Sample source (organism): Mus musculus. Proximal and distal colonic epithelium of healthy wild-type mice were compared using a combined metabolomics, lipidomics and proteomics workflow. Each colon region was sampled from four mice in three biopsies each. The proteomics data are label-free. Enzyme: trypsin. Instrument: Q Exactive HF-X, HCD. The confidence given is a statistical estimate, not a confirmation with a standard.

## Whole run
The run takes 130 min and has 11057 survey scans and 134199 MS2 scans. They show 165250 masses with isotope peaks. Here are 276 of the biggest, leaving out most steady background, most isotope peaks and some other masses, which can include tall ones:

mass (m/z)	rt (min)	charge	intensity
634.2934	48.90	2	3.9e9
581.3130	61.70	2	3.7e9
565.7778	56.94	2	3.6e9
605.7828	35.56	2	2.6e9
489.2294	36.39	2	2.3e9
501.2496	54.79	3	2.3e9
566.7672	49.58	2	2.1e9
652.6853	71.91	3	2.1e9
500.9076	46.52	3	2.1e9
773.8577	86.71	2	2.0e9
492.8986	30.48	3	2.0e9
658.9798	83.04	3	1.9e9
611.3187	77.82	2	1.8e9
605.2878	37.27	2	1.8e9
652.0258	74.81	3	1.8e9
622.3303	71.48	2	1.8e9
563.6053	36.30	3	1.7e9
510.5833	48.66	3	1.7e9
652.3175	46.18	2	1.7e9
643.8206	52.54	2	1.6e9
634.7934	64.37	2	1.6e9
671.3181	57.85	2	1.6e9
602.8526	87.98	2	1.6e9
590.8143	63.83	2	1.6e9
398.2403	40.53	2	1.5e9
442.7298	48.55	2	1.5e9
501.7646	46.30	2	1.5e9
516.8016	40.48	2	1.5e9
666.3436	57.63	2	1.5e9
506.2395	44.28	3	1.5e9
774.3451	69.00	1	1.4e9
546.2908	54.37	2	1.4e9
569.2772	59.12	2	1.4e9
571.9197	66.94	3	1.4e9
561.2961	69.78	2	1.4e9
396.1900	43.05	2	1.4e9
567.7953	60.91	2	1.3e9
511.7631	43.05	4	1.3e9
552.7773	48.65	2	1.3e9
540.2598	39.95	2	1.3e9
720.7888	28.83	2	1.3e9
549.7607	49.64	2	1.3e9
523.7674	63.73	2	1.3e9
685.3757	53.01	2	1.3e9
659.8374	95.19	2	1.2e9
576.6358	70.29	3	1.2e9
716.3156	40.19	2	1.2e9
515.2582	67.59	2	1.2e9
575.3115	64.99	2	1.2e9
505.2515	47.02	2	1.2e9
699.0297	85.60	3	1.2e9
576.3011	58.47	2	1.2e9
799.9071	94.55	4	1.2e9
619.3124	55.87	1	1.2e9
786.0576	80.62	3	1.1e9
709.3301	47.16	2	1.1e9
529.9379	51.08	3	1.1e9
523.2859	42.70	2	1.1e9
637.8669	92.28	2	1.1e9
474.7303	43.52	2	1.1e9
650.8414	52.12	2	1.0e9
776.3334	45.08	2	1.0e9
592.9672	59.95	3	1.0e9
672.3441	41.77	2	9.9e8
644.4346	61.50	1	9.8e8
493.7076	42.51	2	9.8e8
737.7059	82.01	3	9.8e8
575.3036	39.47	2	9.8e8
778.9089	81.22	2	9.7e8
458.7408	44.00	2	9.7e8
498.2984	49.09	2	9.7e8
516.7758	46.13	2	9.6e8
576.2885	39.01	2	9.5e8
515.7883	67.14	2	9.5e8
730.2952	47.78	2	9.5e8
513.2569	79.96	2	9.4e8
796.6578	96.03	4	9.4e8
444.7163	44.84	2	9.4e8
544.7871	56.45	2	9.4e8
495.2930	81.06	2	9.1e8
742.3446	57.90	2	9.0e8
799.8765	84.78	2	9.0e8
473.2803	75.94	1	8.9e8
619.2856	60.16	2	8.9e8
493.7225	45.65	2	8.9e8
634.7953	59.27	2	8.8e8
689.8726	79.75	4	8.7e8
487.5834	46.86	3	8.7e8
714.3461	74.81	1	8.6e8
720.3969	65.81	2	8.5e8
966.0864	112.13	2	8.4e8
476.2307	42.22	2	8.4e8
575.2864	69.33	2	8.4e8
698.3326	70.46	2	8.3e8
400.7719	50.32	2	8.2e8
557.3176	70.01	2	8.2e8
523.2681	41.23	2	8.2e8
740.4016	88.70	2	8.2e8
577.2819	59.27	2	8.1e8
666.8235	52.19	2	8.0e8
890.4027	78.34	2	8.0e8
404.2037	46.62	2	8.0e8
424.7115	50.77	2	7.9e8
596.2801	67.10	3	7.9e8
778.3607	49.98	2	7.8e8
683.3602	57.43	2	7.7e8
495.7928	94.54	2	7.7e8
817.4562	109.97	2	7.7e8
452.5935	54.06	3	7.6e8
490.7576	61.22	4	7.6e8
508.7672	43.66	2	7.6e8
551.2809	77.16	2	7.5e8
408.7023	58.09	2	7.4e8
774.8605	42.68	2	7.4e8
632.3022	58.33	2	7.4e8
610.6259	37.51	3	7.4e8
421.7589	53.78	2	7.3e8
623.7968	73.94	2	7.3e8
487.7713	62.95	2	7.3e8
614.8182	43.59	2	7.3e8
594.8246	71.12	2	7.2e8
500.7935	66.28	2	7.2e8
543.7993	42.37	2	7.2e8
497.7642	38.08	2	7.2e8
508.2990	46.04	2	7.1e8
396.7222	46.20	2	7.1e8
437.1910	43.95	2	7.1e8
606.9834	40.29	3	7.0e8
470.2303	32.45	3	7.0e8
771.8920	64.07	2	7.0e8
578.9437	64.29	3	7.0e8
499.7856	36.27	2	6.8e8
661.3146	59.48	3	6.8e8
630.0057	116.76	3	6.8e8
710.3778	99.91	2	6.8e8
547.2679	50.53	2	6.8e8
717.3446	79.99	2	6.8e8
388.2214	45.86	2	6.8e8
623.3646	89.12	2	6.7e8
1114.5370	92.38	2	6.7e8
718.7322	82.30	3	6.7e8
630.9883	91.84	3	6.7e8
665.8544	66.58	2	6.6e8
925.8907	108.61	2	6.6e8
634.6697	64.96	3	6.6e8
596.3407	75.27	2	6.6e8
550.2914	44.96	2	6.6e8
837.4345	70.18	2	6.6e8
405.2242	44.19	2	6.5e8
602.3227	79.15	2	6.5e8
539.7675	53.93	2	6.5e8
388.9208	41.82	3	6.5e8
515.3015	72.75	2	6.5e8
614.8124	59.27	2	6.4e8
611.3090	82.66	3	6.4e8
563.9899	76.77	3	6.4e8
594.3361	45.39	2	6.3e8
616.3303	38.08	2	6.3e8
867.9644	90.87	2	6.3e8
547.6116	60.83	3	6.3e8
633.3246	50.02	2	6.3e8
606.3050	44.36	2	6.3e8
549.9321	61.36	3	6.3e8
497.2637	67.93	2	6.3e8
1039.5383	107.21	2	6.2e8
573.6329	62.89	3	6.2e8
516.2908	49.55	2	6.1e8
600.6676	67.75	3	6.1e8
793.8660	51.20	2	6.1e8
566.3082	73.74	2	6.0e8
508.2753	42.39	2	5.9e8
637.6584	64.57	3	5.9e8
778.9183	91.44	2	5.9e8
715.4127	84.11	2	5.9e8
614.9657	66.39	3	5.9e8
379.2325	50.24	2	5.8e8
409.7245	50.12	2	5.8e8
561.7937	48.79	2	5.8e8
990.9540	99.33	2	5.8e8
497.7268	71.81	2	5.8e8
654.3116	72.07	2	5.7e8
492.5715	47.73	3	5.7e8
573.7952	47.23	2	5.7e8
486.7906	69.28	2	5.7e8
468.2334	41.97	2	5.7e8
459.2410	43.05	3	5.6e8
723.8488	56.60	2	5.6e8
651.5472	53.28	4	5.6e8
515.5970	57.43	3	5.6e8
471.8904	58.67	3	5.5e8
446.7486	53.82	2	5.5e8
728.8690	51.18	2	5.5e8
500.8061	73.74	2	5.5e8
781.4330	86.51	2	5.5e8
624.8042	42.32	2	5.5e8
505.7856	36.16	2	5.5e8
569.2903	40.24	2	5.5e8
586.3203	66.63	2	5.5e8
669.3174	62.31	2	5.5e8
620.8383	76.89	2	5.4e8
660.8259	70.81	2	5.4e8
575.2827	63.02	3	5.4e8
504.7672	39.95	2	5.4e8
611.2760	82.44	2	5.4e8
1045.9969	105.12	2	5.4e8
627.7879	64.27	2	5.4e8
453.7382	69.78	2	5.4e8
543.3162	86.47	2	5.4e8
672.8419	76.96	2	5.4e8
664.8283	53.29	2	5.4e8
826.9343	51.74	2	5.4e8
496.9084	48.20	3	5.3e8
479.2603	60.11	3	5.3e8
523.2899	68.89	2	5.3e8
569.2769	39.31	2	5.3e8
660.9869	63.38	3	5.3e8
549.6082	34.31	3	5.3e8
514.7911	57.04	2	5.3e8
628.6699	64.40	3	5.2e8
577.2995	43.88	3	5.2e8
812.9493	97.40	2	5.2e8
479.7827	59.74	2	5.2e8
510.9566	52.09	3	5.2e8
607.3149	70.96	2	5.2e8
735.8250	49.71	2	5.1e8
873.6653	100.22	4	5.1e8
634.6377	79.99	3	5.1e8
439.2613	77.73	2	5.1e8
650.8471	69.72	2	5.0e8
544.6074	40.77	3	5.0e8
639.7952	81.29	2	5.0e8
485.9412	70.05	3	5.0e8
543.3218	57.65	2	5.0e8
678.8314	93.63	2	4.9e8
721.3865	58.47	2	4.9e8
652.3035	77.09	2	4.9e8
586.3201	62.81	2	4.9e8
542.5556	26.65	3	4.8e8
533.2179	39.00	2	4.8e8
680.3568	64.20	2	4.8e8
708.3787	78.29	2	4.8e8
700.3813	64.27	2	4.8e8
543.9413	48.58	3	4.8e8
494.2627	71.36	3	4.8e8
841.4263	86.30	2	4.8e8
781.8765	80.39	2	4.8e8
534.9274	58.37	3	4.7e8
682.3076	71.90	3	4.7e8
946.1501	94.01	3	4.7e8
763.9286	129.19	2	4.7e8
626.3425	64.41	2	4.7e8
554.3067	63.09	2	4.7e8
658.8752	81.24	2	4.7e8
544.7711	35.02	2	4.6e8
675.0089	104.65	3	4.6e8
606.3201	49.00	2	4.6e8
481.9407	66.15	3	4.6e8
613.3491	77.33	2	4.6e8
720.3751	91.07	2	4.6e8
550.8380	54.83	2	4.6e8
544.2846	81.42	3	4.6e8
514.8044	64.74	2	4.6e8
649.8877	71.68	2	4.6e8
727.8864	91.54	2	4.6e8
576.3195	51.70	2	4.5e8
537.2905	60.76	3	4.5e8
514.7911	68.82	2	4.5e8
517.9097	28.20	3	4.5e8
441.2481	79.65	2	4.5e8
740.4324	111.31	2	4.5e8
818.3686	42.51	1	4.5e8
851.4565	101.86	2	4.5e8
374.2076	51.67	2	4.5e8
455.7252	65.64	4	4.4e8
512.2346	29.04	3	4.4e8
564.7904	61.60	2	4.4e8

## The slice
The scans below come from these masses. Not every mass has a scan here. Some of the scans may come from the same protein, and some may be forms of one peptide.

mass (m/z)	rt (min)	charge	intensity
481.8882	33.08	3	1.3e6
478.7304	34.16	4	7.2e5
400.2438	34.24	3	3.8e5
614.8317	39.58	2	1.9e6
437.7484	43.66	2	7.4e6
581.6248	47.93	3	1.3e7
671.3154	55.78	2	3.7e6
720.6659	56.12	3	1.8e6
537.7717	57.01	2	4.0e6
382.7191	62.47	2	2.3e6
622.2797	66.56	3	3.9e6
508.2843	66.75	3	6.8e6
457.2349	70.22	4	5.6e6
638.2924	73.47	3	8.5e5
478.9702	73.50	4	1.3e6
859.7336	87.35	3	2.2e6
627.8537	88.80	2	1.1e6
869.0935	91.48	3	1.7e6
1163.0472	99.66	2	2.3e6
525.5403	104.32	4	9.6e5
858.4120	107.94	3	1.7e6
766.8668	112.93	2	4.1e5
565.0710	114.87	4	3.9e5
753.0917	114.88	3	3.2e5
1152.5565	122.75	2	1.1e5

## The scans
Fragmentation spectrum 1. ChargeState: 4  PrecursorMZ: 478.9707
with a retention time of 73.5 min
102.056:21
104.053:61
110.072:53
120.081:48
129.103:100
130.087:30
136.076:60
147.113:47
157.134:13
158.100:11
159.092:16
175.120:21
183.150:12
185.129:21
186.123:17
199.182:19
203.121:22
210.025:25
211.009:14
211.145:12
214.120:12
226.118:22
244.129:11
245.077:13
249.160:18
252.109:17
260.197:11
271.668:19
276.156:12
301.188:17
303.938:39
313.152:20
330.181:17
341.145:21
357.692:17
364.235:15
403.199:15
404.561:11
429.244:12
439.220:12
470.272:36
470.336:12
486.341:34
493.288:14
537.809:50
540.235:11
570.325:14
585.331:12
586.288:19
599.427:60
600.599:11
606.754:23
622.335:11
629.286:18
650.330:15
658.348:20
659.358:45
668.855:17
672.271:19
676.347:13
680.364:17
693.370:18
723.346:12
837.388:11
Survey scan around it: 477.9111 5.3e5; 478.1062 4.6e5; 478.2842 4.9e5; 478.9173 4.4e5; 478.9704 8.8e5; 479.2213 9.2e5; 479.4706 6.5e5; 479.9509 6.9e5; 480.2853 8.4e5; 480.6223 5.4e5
Sequence: IDKNVMDEMNHFYEK
Match probability: 0.99
Peaks accounted for: 102.056 immonium E, 104.053 immonium M, 110.072 immonium H, 120.081 immonium F, 129.103 y1-H2O, 130.087 y1-NH3, 136.076 immonium Y, 147.113 y1, 276.156 y2, 439.220 y3, 540.235 y8-H2O 2+, 570.325 b5, 586.288 y4, 600.599 y14 3+, 606.754 y9 2+, 672.271 y10 2+, 723.346 y5, 837.388 y6

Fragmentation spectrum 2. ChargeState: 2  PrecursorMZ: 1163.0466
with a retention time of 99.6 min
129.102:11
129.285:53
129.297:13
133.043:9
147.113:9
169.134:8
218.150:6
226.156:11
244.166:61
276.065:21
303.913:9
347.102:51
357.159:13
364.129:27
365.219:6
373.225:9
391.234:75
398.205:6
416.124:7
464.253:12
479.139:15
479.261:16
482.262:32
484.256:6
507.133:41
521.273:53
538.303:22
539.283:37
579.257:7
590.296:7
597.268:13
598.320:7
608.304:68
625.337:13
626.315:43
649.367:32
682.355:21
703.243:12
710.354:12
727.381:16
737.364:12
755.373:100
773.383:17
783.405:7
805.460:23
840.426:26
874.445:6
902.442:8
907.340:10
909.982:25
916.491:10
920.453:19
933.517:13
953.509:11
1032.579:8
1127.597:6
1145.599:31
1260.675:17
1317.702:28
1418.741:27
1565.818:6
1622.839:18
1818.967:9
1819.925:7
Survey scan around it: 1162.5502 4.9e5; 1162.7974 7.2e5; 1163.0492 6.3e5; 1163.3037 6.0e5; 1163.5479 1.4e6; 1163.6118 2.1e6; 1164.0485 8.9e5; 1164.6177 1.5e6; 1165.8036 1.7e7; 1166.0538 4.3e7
Sequence: C[Carbamidomethyl]DAC[Carbamidomethyl]PVGFTGPMVQGVGINFAK
Match probability: 0.99
Peaks accounted for: 129.102 y1-H2O, 133.043 a1, 147.113 y1, 218.150 y2, 276.065 b2, 347.102 b3, 357.159 internal-C[Carbamidomethyl]PV, 365.219 y3, 479.139 a4, 479.261 y4, 507.133 b4, 649.367 y6, 783.405 y15 2+, 805.460 y8, 907.340 b8, 909.982 y18 2+, 916.491 y9-NH3, 933.517 y9, 1032.579 y10, 1260.675 y12, 1317.702 y13, 1418.741 y14, 1565.818 y15, 1622.839 y16, 1818.967 y18

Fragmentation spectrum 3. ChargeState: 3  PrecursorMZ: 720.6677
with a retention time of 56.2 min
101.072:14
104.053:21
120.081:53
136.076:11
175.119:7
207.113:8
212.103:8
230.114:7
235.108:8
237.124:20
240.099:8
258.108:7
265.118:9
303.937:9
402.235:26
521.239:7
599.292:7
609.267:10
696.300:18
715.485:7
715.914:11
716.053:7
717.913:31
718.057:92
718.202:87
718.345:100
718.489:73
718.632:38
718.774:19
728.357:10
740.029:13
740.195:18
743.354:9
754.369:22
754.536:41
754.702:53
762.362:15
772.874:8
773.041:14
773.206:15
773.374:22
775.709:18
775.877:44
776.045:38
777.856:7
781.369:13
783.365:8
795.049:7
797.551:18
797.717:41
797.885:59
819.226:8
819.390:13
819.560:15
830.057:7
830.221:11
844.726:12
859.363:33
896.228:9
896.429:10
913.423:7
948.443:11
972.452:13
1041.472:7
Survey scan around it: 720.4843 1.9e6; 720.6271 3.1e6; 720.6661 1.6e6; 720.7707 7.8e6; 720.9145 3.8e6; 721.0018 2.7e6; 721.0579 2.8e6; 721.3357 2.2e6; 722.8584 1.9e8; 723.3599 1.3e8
Sequence: FSPAHSTGQQFIYSGC[Carbamidomethyl]STGK
Match probability: 0.90
Peaks accounted for: 101.072 immonium Q, 120.081 immonium F, 136.076 immonium Y, 207.113 a2, 235.108 b2, 521.239 b10 2+, 609.267 y6, 696.300 y7, 859.363 y8, 913.423 b9, 972.452 y9, 1041.472 b10

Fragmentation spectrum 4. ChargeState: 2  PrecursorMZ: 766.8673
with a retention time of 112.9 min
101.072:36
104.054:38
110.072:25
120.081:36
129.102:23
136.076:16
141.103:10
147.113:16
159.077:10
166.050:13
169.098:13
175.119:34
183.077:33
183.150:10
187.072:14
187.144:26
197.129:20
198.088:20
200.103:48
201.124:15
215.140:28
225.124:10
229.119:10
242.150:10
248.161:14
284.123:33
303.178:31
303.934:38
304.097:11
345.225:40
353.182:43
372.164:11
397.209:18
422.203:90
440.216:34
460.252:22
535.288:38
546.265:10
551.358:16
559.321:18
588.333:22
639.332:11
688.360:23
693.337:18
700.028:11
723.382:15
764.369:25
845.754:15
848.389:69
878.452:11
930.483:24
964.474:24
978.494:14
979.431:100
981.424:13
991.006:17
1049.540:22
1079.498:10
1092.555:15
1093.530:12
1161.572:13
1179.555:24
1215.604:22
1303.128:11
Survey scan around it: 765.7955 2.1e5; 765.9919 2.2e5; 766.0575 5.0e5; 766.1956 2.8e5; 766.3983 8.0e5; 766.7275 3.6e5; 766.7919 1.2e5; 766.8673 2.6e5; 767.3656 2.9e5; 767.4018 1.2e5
Sequence: DAMGDLYAFSAIMK
Match probability: 0.90
Peaks accounted for: 104.054 immonium M, 120.081 immonium F, 129.102 y1-H2O, 136.076 immonium Y, 147.113 y1, 159.077 a2, 187.072 b2, 930.483 y8, 1215.604 y11

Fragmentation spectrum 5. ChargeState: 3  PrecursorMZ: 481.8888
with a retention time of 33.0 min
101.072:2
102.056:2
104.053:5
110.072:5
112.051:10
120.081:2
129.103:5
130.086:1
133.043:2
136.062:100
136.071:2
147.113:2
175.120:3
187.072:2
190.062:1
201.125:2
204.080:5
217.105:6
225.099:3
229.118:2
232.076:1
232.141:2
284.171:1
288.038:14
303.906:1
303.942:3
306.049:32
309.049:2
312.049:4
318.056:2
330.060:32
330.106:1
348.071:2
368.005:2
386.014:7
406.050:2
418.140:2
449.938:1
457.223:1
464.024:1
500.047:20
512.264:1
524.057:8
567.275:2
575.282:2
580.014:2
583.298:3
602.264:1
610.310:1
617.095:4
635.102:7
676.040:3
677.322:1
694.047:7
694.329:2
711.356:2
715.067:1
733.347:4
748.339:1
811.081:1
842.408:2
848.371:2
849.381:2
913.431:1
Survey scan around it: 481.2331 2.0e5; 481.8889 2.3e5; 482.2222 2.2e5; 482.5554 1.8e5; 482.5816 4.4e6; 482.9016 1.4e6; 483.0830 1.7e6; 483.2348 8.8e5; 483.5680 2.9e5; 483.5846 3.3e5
Sequence: C[Carbamidomethyl]AGEIAMQANNHK
Match probability: 0.90
Peaks accounted for: 101.072 immonium Q, 102.056 immonium E, 104.053 immonium M, 110.072 immonium H, 129.103 y1-H2O, 130.086 y1-NH3, 133.043 a1, 147.113 y1, 204.080 a2, 232.076 b2, 284.171 y2, 418.140 b4, 457.223 y8 2+, 512.264 y4, 583.298 y5, 602.264 b6, 694.329 y6-NH3, 711.356 y6, 842.408 y7, 913.431 y8

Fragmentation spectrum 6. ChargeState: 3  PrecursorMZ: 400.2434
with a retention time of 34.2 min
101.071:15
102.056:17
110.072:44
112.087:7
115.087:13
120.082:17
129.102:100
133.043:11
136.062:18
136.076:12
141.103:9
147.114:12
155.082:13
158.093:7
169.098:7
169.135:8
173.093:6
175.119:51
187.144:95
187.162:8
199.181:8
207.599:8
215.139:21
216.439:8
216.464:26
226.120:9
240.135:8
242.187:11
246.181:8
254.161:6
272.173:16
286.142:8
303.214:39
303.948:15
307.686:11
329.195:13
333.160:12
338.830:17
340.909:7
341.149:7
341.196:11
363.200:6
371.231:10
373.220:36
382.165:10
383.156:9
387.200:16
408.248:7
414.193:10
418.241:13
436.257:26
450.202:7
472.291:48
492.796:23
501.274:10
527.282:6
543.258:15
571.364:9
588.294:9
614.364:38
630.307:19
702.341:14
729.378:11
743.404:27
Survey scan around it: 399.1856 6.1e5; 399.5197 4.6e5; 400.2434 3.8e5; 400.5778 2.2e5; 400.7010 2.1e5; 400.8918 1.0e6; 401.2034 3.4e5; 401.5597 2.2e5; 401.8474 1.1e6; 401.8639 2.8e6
Sequence: TLIKEPVDKR
Match probability: 0.99
Peaks accounted for: 102.056 immonium E, 112.087 immonium R-NH3, 158.093 y1-NH3, 175.119 y1, 187.144 a2, 215.139 b2, 303.214 y2, 307.686 y5 2+, 363.200 y6-H2O 2+, 371.231 internal-IKE, 418.241 y3, 436.257 y7 2+, 492.796 y8 2+, 614.364 y5, 743.404 y6

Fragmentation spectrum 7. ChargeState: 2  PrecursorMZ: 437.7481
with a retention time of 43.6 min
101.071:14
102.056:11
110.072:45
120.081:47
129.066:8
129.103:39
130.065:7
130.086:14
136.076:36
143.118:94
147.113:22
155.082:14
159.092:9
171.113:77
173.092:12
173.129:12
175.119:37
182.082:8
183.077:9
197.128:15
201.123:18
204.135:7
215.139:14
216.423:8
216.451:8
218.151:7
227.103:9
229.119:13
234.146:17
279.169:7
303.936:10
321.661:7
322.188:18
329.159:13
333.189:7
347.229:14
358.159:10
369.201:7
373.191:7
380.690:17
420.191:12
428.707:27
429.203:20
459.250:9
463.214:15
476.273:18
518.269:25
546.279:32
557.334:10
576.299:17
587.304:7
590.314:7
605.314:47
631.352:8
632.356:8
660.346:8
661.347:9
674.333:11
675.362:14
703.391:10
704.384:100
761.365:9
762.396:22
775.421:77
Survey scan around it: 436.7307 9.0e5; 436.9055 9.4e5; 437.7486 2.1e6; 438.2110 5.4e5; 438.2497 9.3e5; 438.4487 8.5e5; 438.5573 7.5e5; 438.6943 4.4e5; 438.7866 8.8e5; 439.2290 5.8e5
Sequence: VAVEELSK
Match probability: 0.99
Peaks accounted for: 102.056 immonium E, 129.103 y1-H2O, 130.086 y1-NH3, 143.118 a2, 147.113 y1, 171.113 b2, 234.146 y2, 347.229 y3, 358.159 internal-VEE, 459.250 y4-NH3, 476.273 y4, 587.304 y5-H2O, 605.314 y5, 704.384 y6, 775.421 y7

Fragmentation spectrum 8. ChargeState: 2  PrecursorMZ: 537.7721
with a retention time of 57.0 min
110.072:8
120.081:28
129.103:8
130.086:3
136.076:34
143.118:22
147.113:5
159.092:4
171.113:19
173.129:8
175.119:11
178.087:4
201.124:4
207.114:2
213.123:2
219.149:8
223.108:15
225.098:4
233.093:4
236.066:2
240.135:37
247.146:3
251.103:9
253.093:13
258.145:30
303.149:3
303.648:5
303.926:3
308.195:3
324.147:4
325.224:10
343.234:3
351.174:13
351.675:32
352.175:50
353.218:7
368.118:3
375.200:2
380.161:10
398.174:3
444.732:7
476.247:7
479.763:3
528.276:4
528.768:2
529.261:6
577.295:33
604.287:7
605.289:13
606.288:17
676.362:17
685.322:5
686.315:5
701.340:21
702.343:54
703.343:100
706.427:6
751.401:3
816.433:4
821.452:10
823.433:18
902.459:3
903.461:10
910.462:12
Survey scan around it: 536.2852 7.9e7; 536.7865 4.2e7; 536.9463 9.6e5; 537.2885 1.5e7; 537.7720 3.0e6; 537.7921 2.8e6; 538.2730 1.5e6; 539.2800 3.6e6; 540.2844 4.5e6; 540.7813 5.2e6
Sequence: YSFVTTAER as its M+1 isotope
Match probability: 0.90
Peaks accounted for: 120.081 immonium F, 136.076 immonium Y, 175.119 y1, 223.108 a2, 233.093 b2-H2O, 251.103 b2, 375.200 y3, 380.161 b3-H2O, 398.174 b3, 476.247 y4, 577.295 y5, 676.362 y6, 823.433 y7, 910.462 y8

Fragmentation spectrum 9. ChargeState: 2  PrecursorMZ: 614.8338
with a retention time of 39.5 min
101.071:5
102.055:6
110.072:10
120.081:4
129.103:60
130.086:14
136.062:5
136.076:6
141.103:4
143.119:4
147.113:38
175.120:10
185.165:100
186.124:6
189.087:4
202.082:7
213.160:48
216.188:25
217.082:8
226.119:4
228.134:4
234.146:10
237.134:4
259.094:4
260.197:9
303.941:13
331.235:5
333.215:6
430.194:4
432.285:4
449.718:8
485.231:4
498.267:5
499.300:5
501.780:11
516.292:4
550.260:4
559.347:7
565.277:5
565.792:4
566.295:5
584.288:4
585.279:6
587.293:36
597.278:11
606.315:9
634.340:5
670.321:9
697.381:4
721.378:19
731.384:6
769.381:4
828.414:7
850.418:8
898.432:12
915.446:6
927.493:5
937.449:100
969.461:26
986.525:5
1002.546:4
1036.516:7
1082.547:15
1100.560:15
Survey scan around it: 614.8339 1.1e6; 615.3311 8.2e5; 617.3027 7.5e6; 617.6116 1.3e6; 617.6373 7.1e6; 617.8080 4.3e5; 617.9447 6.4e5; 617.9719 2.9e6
Sequence: KGGPSAGDVEAIK
Match probability: 0.99
Peaks accounted for: 102.055 immonium E, 129.103 y1-H2O, 130.086 y1-NH3, 147.113 y1, 186.124 b2, 226.119 b3-NH3, 260.197 y2, 331.235 y3, 449.718 b10 2+, 485.231 b11 2+, 498.267 b6, 559.347 y5, 606.315 prec-NH3 2+, 670.321 b8, 731.384 y7, 769.381 b9, 898.432 b10, 969.461 b11, 986.525 y10, 1082.547 b12, 1100.560 y12

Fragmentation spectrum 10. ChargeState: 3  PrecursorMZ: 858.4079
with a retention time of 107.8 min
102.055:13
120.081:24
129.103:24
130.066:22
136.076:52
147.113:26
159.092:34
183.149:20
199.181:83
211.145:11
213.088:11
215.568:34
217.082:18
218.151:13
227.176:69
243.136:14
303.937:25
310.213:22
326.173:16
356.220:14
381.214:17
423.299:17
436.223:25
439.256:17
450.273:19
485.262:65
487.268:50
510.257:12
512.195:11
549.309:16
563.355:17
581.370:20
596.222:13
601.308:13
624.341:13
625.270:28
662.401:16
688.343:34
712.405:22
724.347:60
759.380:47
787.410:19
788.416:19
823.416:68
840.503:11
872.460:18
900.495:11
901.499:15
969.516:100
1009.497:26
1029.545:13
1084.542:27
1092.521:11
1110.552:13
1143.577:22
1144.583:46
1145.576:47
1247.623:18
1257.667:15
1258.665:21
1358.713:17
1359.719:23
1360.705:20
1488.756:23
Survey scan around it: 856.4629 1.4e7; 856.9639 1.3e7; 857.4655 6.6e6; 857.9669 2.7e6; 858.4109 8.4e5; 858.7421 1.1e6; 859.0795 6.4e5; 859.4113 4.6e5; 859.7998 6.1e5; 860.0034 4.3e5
Sequence: DMQHLVVWTSEYDPLASNPGWK
Match probability: 0.99
Peaks accounted for: 102.055 immonium E, 129.103 y1-H2O, 136.076 immonium Y, 147.113 y1, 159.092 immonium W, 183.149 internal-PL-CO, 211.145 internal-PL, 213.088 internal-DP, 217.082 internal-SE, 326.173 internal-DPL, 485.262 y9 2+, 487.268 y4, 512.195 b4, 601.308 y5, 625.270 b5, 688.343 y6, 724.347 b6, 759.380 y7, 823.416 b7, 872.460 y8, 969.516 y9, 1009.497 b8, 1084.542 y10, 1092.521 b19 2+, 1110.552 b9, 1247.623 y11

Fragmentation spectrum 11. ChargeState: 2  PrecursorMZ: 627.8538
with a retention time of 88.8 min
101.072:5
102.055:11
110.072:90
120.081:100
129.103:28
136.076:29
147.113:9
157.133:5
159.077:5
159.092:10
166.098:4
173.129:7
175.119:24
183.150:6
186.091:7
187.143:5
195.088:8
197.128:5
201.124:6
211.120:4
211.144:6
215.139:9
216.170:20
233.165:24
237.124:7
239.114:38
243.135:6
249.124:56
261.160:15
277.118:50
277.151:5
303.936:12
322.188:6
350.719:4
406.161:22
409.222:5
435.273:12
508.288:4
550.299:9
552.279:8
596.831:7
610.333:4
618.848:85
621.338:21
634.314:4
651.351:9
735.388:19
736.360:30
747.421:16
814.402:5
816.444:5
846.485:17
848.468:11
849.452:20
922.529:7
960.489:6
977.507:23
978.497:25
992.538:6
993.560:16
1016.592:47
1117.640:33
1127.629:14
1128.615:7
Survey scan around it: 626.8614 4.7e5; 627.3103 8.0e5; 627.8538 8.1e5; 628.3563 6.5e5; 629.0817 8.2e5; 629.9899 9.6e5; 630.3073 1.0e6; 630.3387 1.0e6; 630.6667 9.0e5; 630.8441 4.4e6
Sequence: HTGLVQMLLSR
Match probability: 0.99
Peaks accounted for: 101.072 immonium Q, 110.072 immonium H, 175.119 y1, 211.120 a2, 239.114 b2, 409.222 b4, 508.288 b5, 618.848 prec-H2O 2+, 747.421 y6, 846.485 y7, 993.560 b9, 1016.592 y9, 1117.640 y10
Likely also present: FEELNADLFR (2+), giving 277.118 b2, 322.188 y2, 406.161 b3, 435.273 y3, 550.299 y4, 621.338 y5, 848.468 y7, 977.507 y8

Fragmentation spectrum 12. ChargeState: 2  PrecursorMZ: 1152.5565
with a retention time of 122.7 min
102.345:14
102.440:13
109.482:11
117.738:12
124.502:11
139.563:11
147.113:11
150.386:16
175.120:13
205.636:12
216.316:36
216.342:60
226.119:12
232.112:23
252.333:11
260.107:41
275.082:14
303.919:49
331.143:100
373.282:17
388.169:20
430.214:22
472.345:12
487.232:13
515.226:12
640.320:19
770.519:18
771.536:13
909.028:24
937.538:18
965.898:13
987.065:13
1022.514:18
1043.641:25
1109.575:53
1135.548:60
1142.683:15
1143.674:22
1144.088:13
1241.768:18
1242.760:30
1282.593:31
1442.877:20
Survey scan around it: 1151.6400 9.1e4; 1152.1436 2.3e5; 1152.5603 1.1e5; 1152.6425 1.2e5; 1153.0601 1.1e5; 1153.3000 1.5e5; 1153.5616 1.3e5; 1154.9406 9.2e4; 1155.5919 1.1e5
Sequence: NC[Carbamidomethyl]LVDLLGHPFFWTWENR
Match probability: 0.90
Peaks accounted for: 175.120 y1, 275.082 b2, 388.169 b3, 487.232 b4, 1022.514 b9, 1282.593 y9
Likely also present: C[Carbamidomethyl]VAVGPGGYTVVVC[Carbamidomethyl]IGQIVLLK (2+), giving 147.113 y1, 260.107 b2, 331.143 b3, 373.282 y3, 430.214 b4, 770.519 y7, 1241.768 y11

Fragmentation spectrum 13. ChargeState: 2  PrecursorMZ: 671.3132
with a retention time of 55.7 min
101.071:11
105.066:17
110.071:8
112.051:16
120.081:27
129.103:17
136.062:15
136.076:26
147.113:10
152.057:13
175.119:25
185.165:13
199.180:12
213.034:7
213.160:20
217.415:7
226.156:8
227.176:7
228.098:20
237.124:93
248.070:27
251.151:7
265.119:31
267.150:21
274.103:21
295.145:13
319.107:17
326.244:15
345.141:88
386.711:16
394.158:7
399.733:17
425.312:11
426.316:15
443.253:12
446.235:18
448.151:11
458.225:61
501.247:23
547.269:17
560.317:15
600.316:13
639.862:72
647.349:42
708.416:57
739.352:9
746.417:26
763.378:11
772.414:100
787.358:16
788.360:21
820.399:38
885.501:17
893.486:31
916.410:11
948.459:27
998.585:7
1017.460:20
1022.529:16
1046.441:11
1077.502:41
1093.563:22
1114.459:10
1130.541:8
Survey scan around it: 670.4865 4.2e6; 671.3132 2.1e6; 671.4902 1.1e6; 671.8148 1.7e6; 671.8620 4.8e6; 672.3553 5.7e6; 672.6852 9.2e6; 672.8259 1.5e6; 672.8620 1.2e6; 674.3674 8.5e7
Sequence: TYEQGYVYYR
Match probability: 0.99
Peaks accounted for: 101.071 immonium Q, 136.076 immonium Y, 175.119 y1, 237.124 a2, 265.119 b2, 394.158 b3, 501.247 y3, 600.316 y4, 763.378 y5, 820.399 y6, 948.459 y7, 1077.502 y8
Likely also present: SC[Carbamidomethyl]AEFVSGSQLR (2+), giving 248.070 b2, 319.107 b3, 448.151 b4, 560.317 y5, 647.349 y6, 746.417 y7, 893.486 y8, 1022.529 y9, 1093.563 y10

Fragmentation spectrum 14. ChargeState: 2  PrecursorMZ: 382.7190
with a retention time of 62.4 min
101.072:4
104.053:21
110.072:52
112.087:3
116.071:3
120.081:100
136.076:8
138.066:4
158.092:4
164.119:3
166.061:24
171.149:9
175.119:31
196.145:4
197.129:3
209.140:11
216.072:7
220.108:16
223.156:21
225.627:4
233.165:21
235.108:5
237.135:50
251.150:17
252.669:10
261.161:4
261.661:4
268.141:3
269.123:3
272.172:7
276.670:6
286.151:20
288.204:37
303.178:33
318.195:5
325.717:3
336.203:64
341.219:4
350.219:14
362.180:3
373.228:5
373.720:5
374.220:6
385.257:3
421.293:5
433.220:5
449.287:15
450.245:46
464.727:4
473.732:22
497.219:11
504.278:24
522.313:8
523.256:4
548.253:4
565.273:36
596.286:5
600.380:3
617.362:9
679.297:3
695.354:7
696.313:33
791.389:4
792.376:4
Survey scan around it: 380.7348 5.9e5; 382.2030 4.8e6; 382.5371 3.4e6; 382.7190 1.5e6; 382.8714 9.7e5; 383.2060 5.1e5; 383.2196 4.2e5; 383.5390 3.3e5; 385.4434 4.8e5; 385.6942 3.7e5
Sequence: no peptide assigned
Several fragments fit a peptide of similar m/z: VVHIMDFQR (3+), giving 175.119 y1, 303.178 y2, 336.203 b3, 449.287 b4, 450.245 y3, 565.273 y4, 695.354 b6, 696.313 y5

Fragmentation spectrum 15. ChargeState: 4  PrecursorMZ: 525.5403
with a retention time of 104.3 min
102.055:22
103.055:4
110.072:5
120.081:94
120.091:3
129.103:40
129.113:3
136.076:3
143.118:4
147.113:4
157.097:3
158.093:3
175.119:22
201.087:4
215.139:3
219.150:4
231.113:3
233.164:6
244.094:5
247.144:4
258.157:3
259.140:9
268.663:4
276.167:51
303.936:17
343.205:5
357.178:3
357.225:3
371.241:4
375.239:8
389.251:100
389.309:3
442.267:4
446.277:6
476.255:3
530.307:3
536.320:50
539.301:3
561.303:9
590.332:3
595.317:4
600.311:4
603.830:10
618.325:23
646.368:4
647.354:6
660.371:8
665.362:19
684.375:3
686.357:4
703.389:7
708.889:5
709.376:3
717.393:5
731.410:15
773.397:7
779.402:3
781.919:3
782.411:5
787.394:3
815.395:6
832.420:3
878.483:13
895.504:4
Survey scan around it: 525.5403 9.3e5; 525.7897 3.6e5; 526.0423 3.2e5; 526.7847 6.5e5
Sequence: unidentified

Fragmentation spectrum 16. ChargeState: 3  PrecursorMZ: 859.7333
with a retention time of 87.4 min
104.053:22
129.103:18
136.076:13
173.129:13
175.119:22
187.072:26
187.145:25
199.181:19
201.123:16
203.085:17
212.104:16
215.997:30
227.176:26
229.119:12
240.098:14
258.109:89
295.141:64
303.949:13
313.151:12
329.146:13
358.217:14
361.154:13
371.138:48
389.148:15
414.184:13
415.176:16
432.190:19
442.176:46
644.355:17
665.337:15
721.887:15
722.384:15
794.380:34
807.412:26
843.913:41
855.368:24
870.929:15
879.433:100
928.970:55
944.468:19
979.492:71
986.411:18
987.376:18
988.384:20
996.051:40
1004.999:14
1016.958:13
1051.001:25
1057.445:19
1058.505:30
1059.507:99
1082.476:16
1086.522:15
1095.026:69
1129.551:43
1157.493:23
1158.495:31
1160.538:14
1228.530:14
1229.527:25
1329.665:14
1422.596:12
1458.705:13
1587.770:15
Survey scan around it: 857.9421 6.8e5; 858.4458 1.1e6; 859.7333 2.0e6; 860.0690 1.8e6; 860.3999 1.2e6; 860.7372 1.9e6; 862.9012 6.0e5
Sequence: EGAMAC[Carbamidomethyl]TVAVEESIANHYNNQIR
Match probability: 0.99
Peaks accounted for: 104.053 immonium M, 136.076 immonium Y, 173.129 internal-TV-CO, 175.119 y1, 187.072 b2, 201.123 internal-TV, 203.085 internal-AM, 229.119 internal-VE, 240.098 b3-H2O, 258.109 b3, 361.154 a4, 371.138 b4-H2O, 389.148 b4, 415.176 internal-NHY, 432.190 internal-AC[Carbamidomethyl]TV, 442.176 b5-H2O, 644.355 y5, 665.337 y11 2+, 794.380 y13 2+, 807.412 y6, 843.913 y14 2+, 879.433 y15 2+, 928.970 y16 2+, 944.468 y7, 979.492 y17 2+, 1051.001 y18-NH3 2+, 1058.505 y8, 1059.507 y18 2+, 1086.522 y19-NH3 2+, 1095.026 y19 2+, 1129.551 y9, 1160.538 y20 2+, 1329.665 y11, 1458.705 y12

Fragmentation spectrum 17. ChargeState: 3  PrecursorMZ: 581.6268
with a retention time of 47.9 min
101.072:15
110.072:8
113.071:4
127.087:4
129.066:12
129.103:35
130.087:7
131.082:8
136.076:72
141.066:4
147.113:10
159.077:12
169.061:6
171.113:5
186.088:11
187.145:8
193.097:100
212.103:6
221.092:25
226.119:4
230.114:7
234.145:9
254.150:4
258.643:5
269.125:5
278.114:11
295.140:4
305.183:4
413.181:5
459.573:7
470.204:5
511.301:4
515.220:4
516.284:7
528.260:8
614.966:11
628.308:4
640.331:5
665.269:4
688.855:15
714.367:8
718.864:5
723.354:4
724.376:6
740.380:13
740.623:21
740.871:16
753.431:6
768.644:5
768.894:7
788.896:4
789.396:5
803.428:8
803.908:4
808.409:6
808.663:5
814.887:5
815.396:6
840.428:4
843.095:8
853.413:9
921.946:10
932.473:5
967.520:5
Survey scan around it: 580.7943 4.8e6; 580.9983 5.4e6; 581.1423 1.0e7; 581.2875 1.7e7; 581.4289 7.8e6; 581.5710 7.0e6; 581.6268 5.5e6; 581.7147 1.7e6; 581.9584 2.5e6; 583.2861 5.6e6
Sequence: no reliable match

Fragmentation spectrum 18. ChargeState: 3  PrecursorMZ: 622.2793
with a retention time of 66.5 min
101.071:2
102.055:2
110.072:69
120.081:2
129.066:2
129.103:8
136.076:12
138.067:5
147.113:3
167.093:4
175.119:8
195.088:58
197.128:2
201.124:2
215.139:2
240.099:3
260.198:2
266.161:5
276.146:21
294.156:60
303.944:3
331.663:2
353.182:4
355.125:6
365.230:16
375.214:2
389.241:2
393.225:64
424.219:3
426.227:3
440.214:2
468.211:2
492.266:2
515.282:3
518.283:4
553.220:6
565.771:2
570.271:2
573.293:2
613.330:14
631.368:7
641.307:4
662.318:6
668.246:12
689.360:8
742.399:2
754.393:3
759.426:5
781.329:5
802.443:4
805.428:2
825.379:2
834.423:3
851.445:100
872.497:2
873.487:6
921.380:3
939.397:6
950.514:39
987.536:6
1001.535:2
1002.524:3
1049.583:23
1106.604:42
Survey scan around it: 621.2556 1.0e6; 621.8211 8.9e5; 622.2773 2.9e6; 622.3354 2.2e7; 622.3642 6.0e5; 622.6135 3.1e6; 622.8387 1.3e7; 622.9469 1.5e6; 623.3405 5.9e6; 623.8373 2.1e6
Sequence: KGTDIM[Oxidation]YTGTLDC[Carbamidomethyl]W[Dioxidation]R
Match probability: 0.40
Peaks accounted for: 136.076 immonium Y, 175.119 y1, 331.663 b6 2+, 515.282 b5, 553.220 y3, 662.318 b6, 668.246 y4, 781.329 y5, 825.379 b7, 921.380 y7-H2O, 939.397 y7

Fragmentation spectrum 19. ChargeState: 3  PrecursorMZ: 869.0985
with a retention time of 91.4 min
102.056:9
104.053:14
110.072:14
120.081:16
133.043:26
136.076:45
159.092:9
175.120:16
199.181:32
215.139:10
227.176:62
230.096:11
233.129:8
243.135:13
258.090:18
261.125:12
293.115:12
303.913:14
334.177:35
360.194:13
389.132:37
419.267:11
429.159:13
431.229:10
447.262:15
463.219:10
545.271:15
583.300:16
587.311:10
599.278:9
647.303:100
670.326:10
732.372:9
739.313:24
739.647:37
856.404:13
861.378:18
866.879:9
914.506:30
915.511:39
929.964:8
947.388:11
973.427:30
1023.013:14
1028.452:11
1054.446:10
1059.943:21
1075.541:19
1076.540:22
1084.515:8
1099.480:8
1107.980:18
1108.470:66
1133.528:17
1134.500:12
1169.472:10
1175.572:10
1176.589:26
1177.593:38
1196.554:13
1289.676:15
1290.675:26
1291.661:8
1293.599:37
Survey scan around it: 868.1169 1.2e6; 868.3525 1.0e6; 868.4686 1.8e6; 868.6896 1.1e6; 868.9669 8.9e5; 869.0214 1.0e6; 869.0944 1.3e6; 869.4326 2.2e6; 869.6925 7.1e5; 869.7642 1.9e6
Sequence: LLLPYVANPDTDPPAGDWSPHSSR
Match probability: 0.90
Peaks accounted for: 110.072 immonium H, 136.076 immonium Y, 159.092 immonium W, 175.120 y1, 199.181 a2, 227.176 b2, 334.177 internal-YVA, 360.194 internal-PYV, 429.159 internal-PDTD, 431.229 internal-PYVA, 545.271 internal-PYVAN, 583.300 y5, 647.303 y12 2+, 670.326 y6, 856.404 y7, 861.378 y16 2+, 1028.452 y9, 1099.480 y10, 1133.528 y21 2+, 1196.554 y11, 1293.599 y12

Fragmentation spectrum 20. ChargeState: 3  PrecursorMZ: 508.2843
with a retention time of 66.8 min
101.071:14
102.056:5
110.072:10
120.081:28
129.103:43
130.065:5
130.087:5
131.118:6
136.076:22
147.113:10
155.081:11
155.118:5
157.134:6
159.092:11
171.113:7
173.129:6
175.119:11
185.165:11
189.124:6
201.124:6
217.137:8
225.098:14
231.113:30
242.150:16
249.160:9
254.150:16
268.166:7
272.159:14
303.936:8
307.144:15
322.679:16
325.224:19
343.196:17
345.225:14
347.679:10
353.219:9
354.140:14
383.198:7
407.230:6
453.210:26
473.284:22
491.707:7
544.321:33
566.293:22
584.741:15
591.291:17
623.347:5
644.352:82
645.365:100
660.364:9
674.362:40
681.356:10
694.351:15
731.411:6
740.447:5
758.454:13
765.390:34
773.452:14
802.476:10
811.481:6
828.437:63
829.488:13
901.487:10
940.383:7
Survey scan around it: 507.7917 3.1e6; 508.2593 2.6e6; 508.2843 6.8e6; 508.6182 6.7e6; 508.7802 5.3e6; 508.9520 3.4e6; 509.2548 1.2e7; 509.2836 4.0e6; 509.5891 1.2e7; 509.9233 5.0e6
Sequence: SHEVIQALTAQGIR
Match probability: 0.99
Peaks accounted for: 101.071 immonium Q, 102.056 immonium E, 110.072 immonium H, 175.119 y1, 225.098 b2, 345.225 y3, 347.679 b6 2+, 354.140 b3, 383.198 b7 2+, 453.210 b4, 473.284 y4, 544.321 y5, 566.293 b5, 645.365 y6, 694.351 b6, 740.447 y7-H2O, 758.454 y7, 765.390 b7, 811.481 y8-H2O, 829.488 y8

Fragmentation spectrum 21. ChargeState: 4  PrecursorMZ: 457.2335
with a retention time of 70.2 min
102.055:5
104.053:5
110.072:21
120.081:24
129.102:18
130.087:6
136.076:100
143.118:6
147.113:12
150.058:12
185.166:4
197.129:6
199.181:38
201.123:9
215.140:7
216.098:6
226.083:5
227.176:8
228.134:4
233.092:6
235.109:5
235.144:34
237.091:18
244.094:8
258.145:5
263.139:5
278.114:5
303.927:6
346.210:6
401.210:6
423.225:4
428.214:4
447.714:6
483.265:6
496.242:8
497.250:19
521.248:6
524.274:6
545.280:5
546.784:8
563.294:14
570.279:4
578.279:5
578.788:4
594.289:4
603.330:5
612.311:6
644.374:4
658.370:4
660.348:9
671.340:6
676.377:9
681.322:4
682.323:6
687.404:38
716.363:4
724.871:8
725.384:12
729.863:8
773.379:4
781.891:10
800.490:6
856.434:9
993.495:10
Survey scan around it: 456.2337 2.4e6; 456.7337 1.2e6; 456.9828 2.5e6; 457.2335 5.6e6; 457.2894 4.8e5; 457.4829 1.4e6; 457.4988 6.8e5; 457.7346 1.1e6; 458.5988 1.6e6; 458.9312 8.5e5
Sequence: VYNENLVHMIEHAQK as its M+1 isotope
Match probability: 0.90
Peaks accounted for: 102.055 immonium E, 104.053 immonium M, 110.072 immonium H, 129.102 y1-H2O, 130.087 y1-NH3, 136.076 immonium Y, 147.113 y1, 216.098 internal-NE-CO, 226.083 internal-NE-H2O, 228.134 internal-NL, 235.144 a2, 244.094 internal-NE, 258.145 y2-NH3, 263.139 b2, 278.114 internal-YN, 346.210 y3, 483.265 y4, 497.250 y8 2+, 546.784 y9 2+, 603.330 y10 2+, 612.311 y5, 660.348 y11 2+, 716.363 y12-NH3 2+, 724.871 y12 2+, 773.379 y13-NH3 2+, 781.891 y13 2+, 856.434 y7, 993.495 y8

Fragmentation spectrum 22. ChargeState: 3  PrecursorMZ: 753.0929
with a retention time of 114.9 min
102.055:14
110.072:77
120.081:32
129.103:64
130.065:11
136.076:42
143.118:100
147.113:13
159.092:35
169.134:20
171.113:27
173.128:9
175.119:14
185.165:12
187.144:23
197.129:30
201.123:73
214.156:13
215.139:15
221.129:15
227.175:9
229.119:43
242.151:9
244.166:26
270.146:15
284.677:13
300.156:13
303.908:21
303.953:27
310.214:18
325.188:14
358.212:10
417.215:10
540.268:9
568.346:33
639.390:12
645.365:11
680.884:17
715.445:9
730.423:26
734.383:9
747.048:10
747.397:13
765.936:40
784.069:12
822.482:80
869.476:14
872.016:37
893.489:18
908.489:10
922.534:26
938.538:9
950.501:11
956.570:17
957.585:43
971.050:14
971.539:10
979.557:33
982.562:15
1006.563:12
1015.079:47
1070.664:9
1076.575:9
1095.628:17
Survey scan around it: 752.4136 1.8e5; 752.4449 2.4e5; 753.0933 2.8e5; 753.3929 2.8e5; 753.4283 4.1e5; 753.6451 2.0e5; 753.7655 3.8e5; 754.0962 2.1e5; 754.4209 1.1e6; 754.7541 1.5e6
Sequence: DIANTVLAVAALLPAC[Carbamidomethyl]RPHVR
Match probability: 0.99
Peaks accounted for: 110.072 immonium H, 175.119 y1, 201.123 a2, 229.119 b2, 242.151 internal-AVA, 300.156 b3, 645.365 y11 2+, 680.884 y12 2+, 730.423 y13 2+, 765.936 y14 2+, 822.482 y15 2+, 872.016 y16 2+, 922.534 y17 2+, 971.050 y18-NH3 2+, 979.557 y18 2+, 1006.563 y19-NH3 2+, 1015.079 y19 2+

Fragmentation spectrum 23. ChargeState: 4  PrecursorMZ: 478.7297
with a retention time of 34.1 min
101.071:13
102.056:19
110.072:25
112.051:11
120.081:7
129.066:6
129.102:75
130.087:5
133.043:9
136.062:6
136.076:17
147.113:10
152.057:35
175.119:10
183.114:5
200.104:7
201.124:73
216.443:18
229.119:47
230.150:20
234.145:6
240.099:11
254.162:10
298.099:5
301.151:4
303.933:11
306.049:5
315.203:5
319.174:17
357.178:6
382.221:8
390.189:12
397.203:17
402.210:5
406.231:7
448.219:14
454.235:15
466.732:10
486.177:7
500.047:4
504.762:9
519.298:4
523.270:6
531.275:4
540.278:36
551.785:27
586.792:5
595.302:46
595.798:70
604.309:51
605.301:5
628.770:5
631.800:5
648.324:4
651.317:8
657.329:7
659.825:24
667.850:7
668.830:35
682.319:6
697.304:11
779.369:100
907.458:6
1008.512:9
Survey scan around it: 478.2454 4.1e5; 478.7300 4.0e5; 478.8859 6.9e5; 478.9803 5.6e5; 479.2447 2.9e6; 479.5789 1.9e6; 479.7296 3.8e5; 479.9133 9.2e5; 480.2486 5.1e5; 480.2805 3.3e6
Sequence: HC[Carbamidomethyl]STLEEQRDHLTASK
Match probability: 0.90
Peaks accounted for: 101.071 immonium Q, 102.056 immonium E, 110.072 immonium H, 129.102 y1-H2O, 130.087 y1-NH3, 133.043 immonium C(cam), 147.113 y1, 234.145 y2, 298.099 b2, 406.231 y4, 486.177 b4, 628.770 b10 2+, 648.324 y11-H2O 2+, 657.329 y11 2+, 697.304 b11 2+

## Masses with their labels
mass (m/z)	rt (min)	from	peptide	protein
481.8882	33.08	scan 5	C[Carbamidomethyl]AGEIAMQANNHK	Pcsk1
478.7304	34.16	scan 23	HC[Carbamidomethyl]STLEEQRDHLTASK	Golga1
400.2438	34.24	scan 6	TLIKEPVDKR	Setd2
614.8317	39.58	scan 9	KGGPSAGDVEAIK	Snrpa1
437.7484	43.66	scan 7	VAVEELSK	Nqo2
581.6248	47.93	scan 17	unassigned	-
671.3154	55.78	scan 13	TYEQGYVYYR	Loxl1
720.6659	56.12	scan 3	FSPAHSTGQQFIYSGC[Carbamidomethyl]STGK	Dcaf11
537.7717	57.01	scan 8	YSFVTTAER as its M+1 isotope	Actg2 (or a close relative)
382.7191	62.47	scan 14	unassigned	-
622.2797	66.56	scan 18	KGTDIM[Oxidation]YTGTLDC[Carbamidomethyl]W[Dioxidation]R (only a guess)	Slc25a5, if the peptide is right
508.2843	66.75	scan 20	SHEVIQALTAQGIR	Amdhd2
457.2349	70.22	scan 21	VYNENLVHMIEHAQK as its M+1 isotope	Bcas2
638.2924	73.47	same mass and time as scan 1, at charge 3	IDKNVMDEMNHFYEK	Rnasel
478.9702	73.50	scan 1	IDKNVMDEMNHFYEK	Rnasel
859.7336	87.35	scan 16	EGAMAC[Carbamidomethyl]TVAVEESIANHYNNQIR	Coq7
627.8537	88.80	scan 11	HTGLVQMLLSR	Rnasel
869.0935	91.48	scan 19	LLLPYVANPDTDPPAGDWSPHSSR	Rnasel
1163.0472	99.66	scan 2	C[Carbamidomethyl]DAC[Carbamidomethyl]PVGFTGPMVQGVGINFAK	Thbs4
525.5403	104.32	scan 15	unassigned	-
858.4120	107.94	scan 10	DMQHLVVWTSEYDPLASNPGWK	Pcsk1
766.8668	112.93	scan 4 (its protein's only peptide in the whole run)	DAMGDLYAFSAIMK	Bcar3 (rests on one peptide)
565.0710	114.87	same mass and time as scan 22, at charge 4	DIANTVLAVAALLPAC[Carbamidomethyl]RPHVR	Tep1
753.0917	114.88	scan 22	DIANTVLAVAALLPAC[Carbamidomethyl]RPHVR	Tep1
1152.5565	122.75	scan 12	NC[Carbamidomethyl]LVDLLGHPFFWTWENR	Rnasel

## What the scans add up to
- Scans 1, 11, 12 and 19: 4 peptides of 2-5A-dependent ribonuclease (Rnasel, Q05921). These scans cover residues 251-261, 318-341, 573-590 and 634-648 of its 735 residues.
- Scans 5 and 10: 2 peptides of Neuroendocrine convertase 1 (Pcsk1, P63239). These scans cover residues 212-224 and 406-427 of its 753 residues.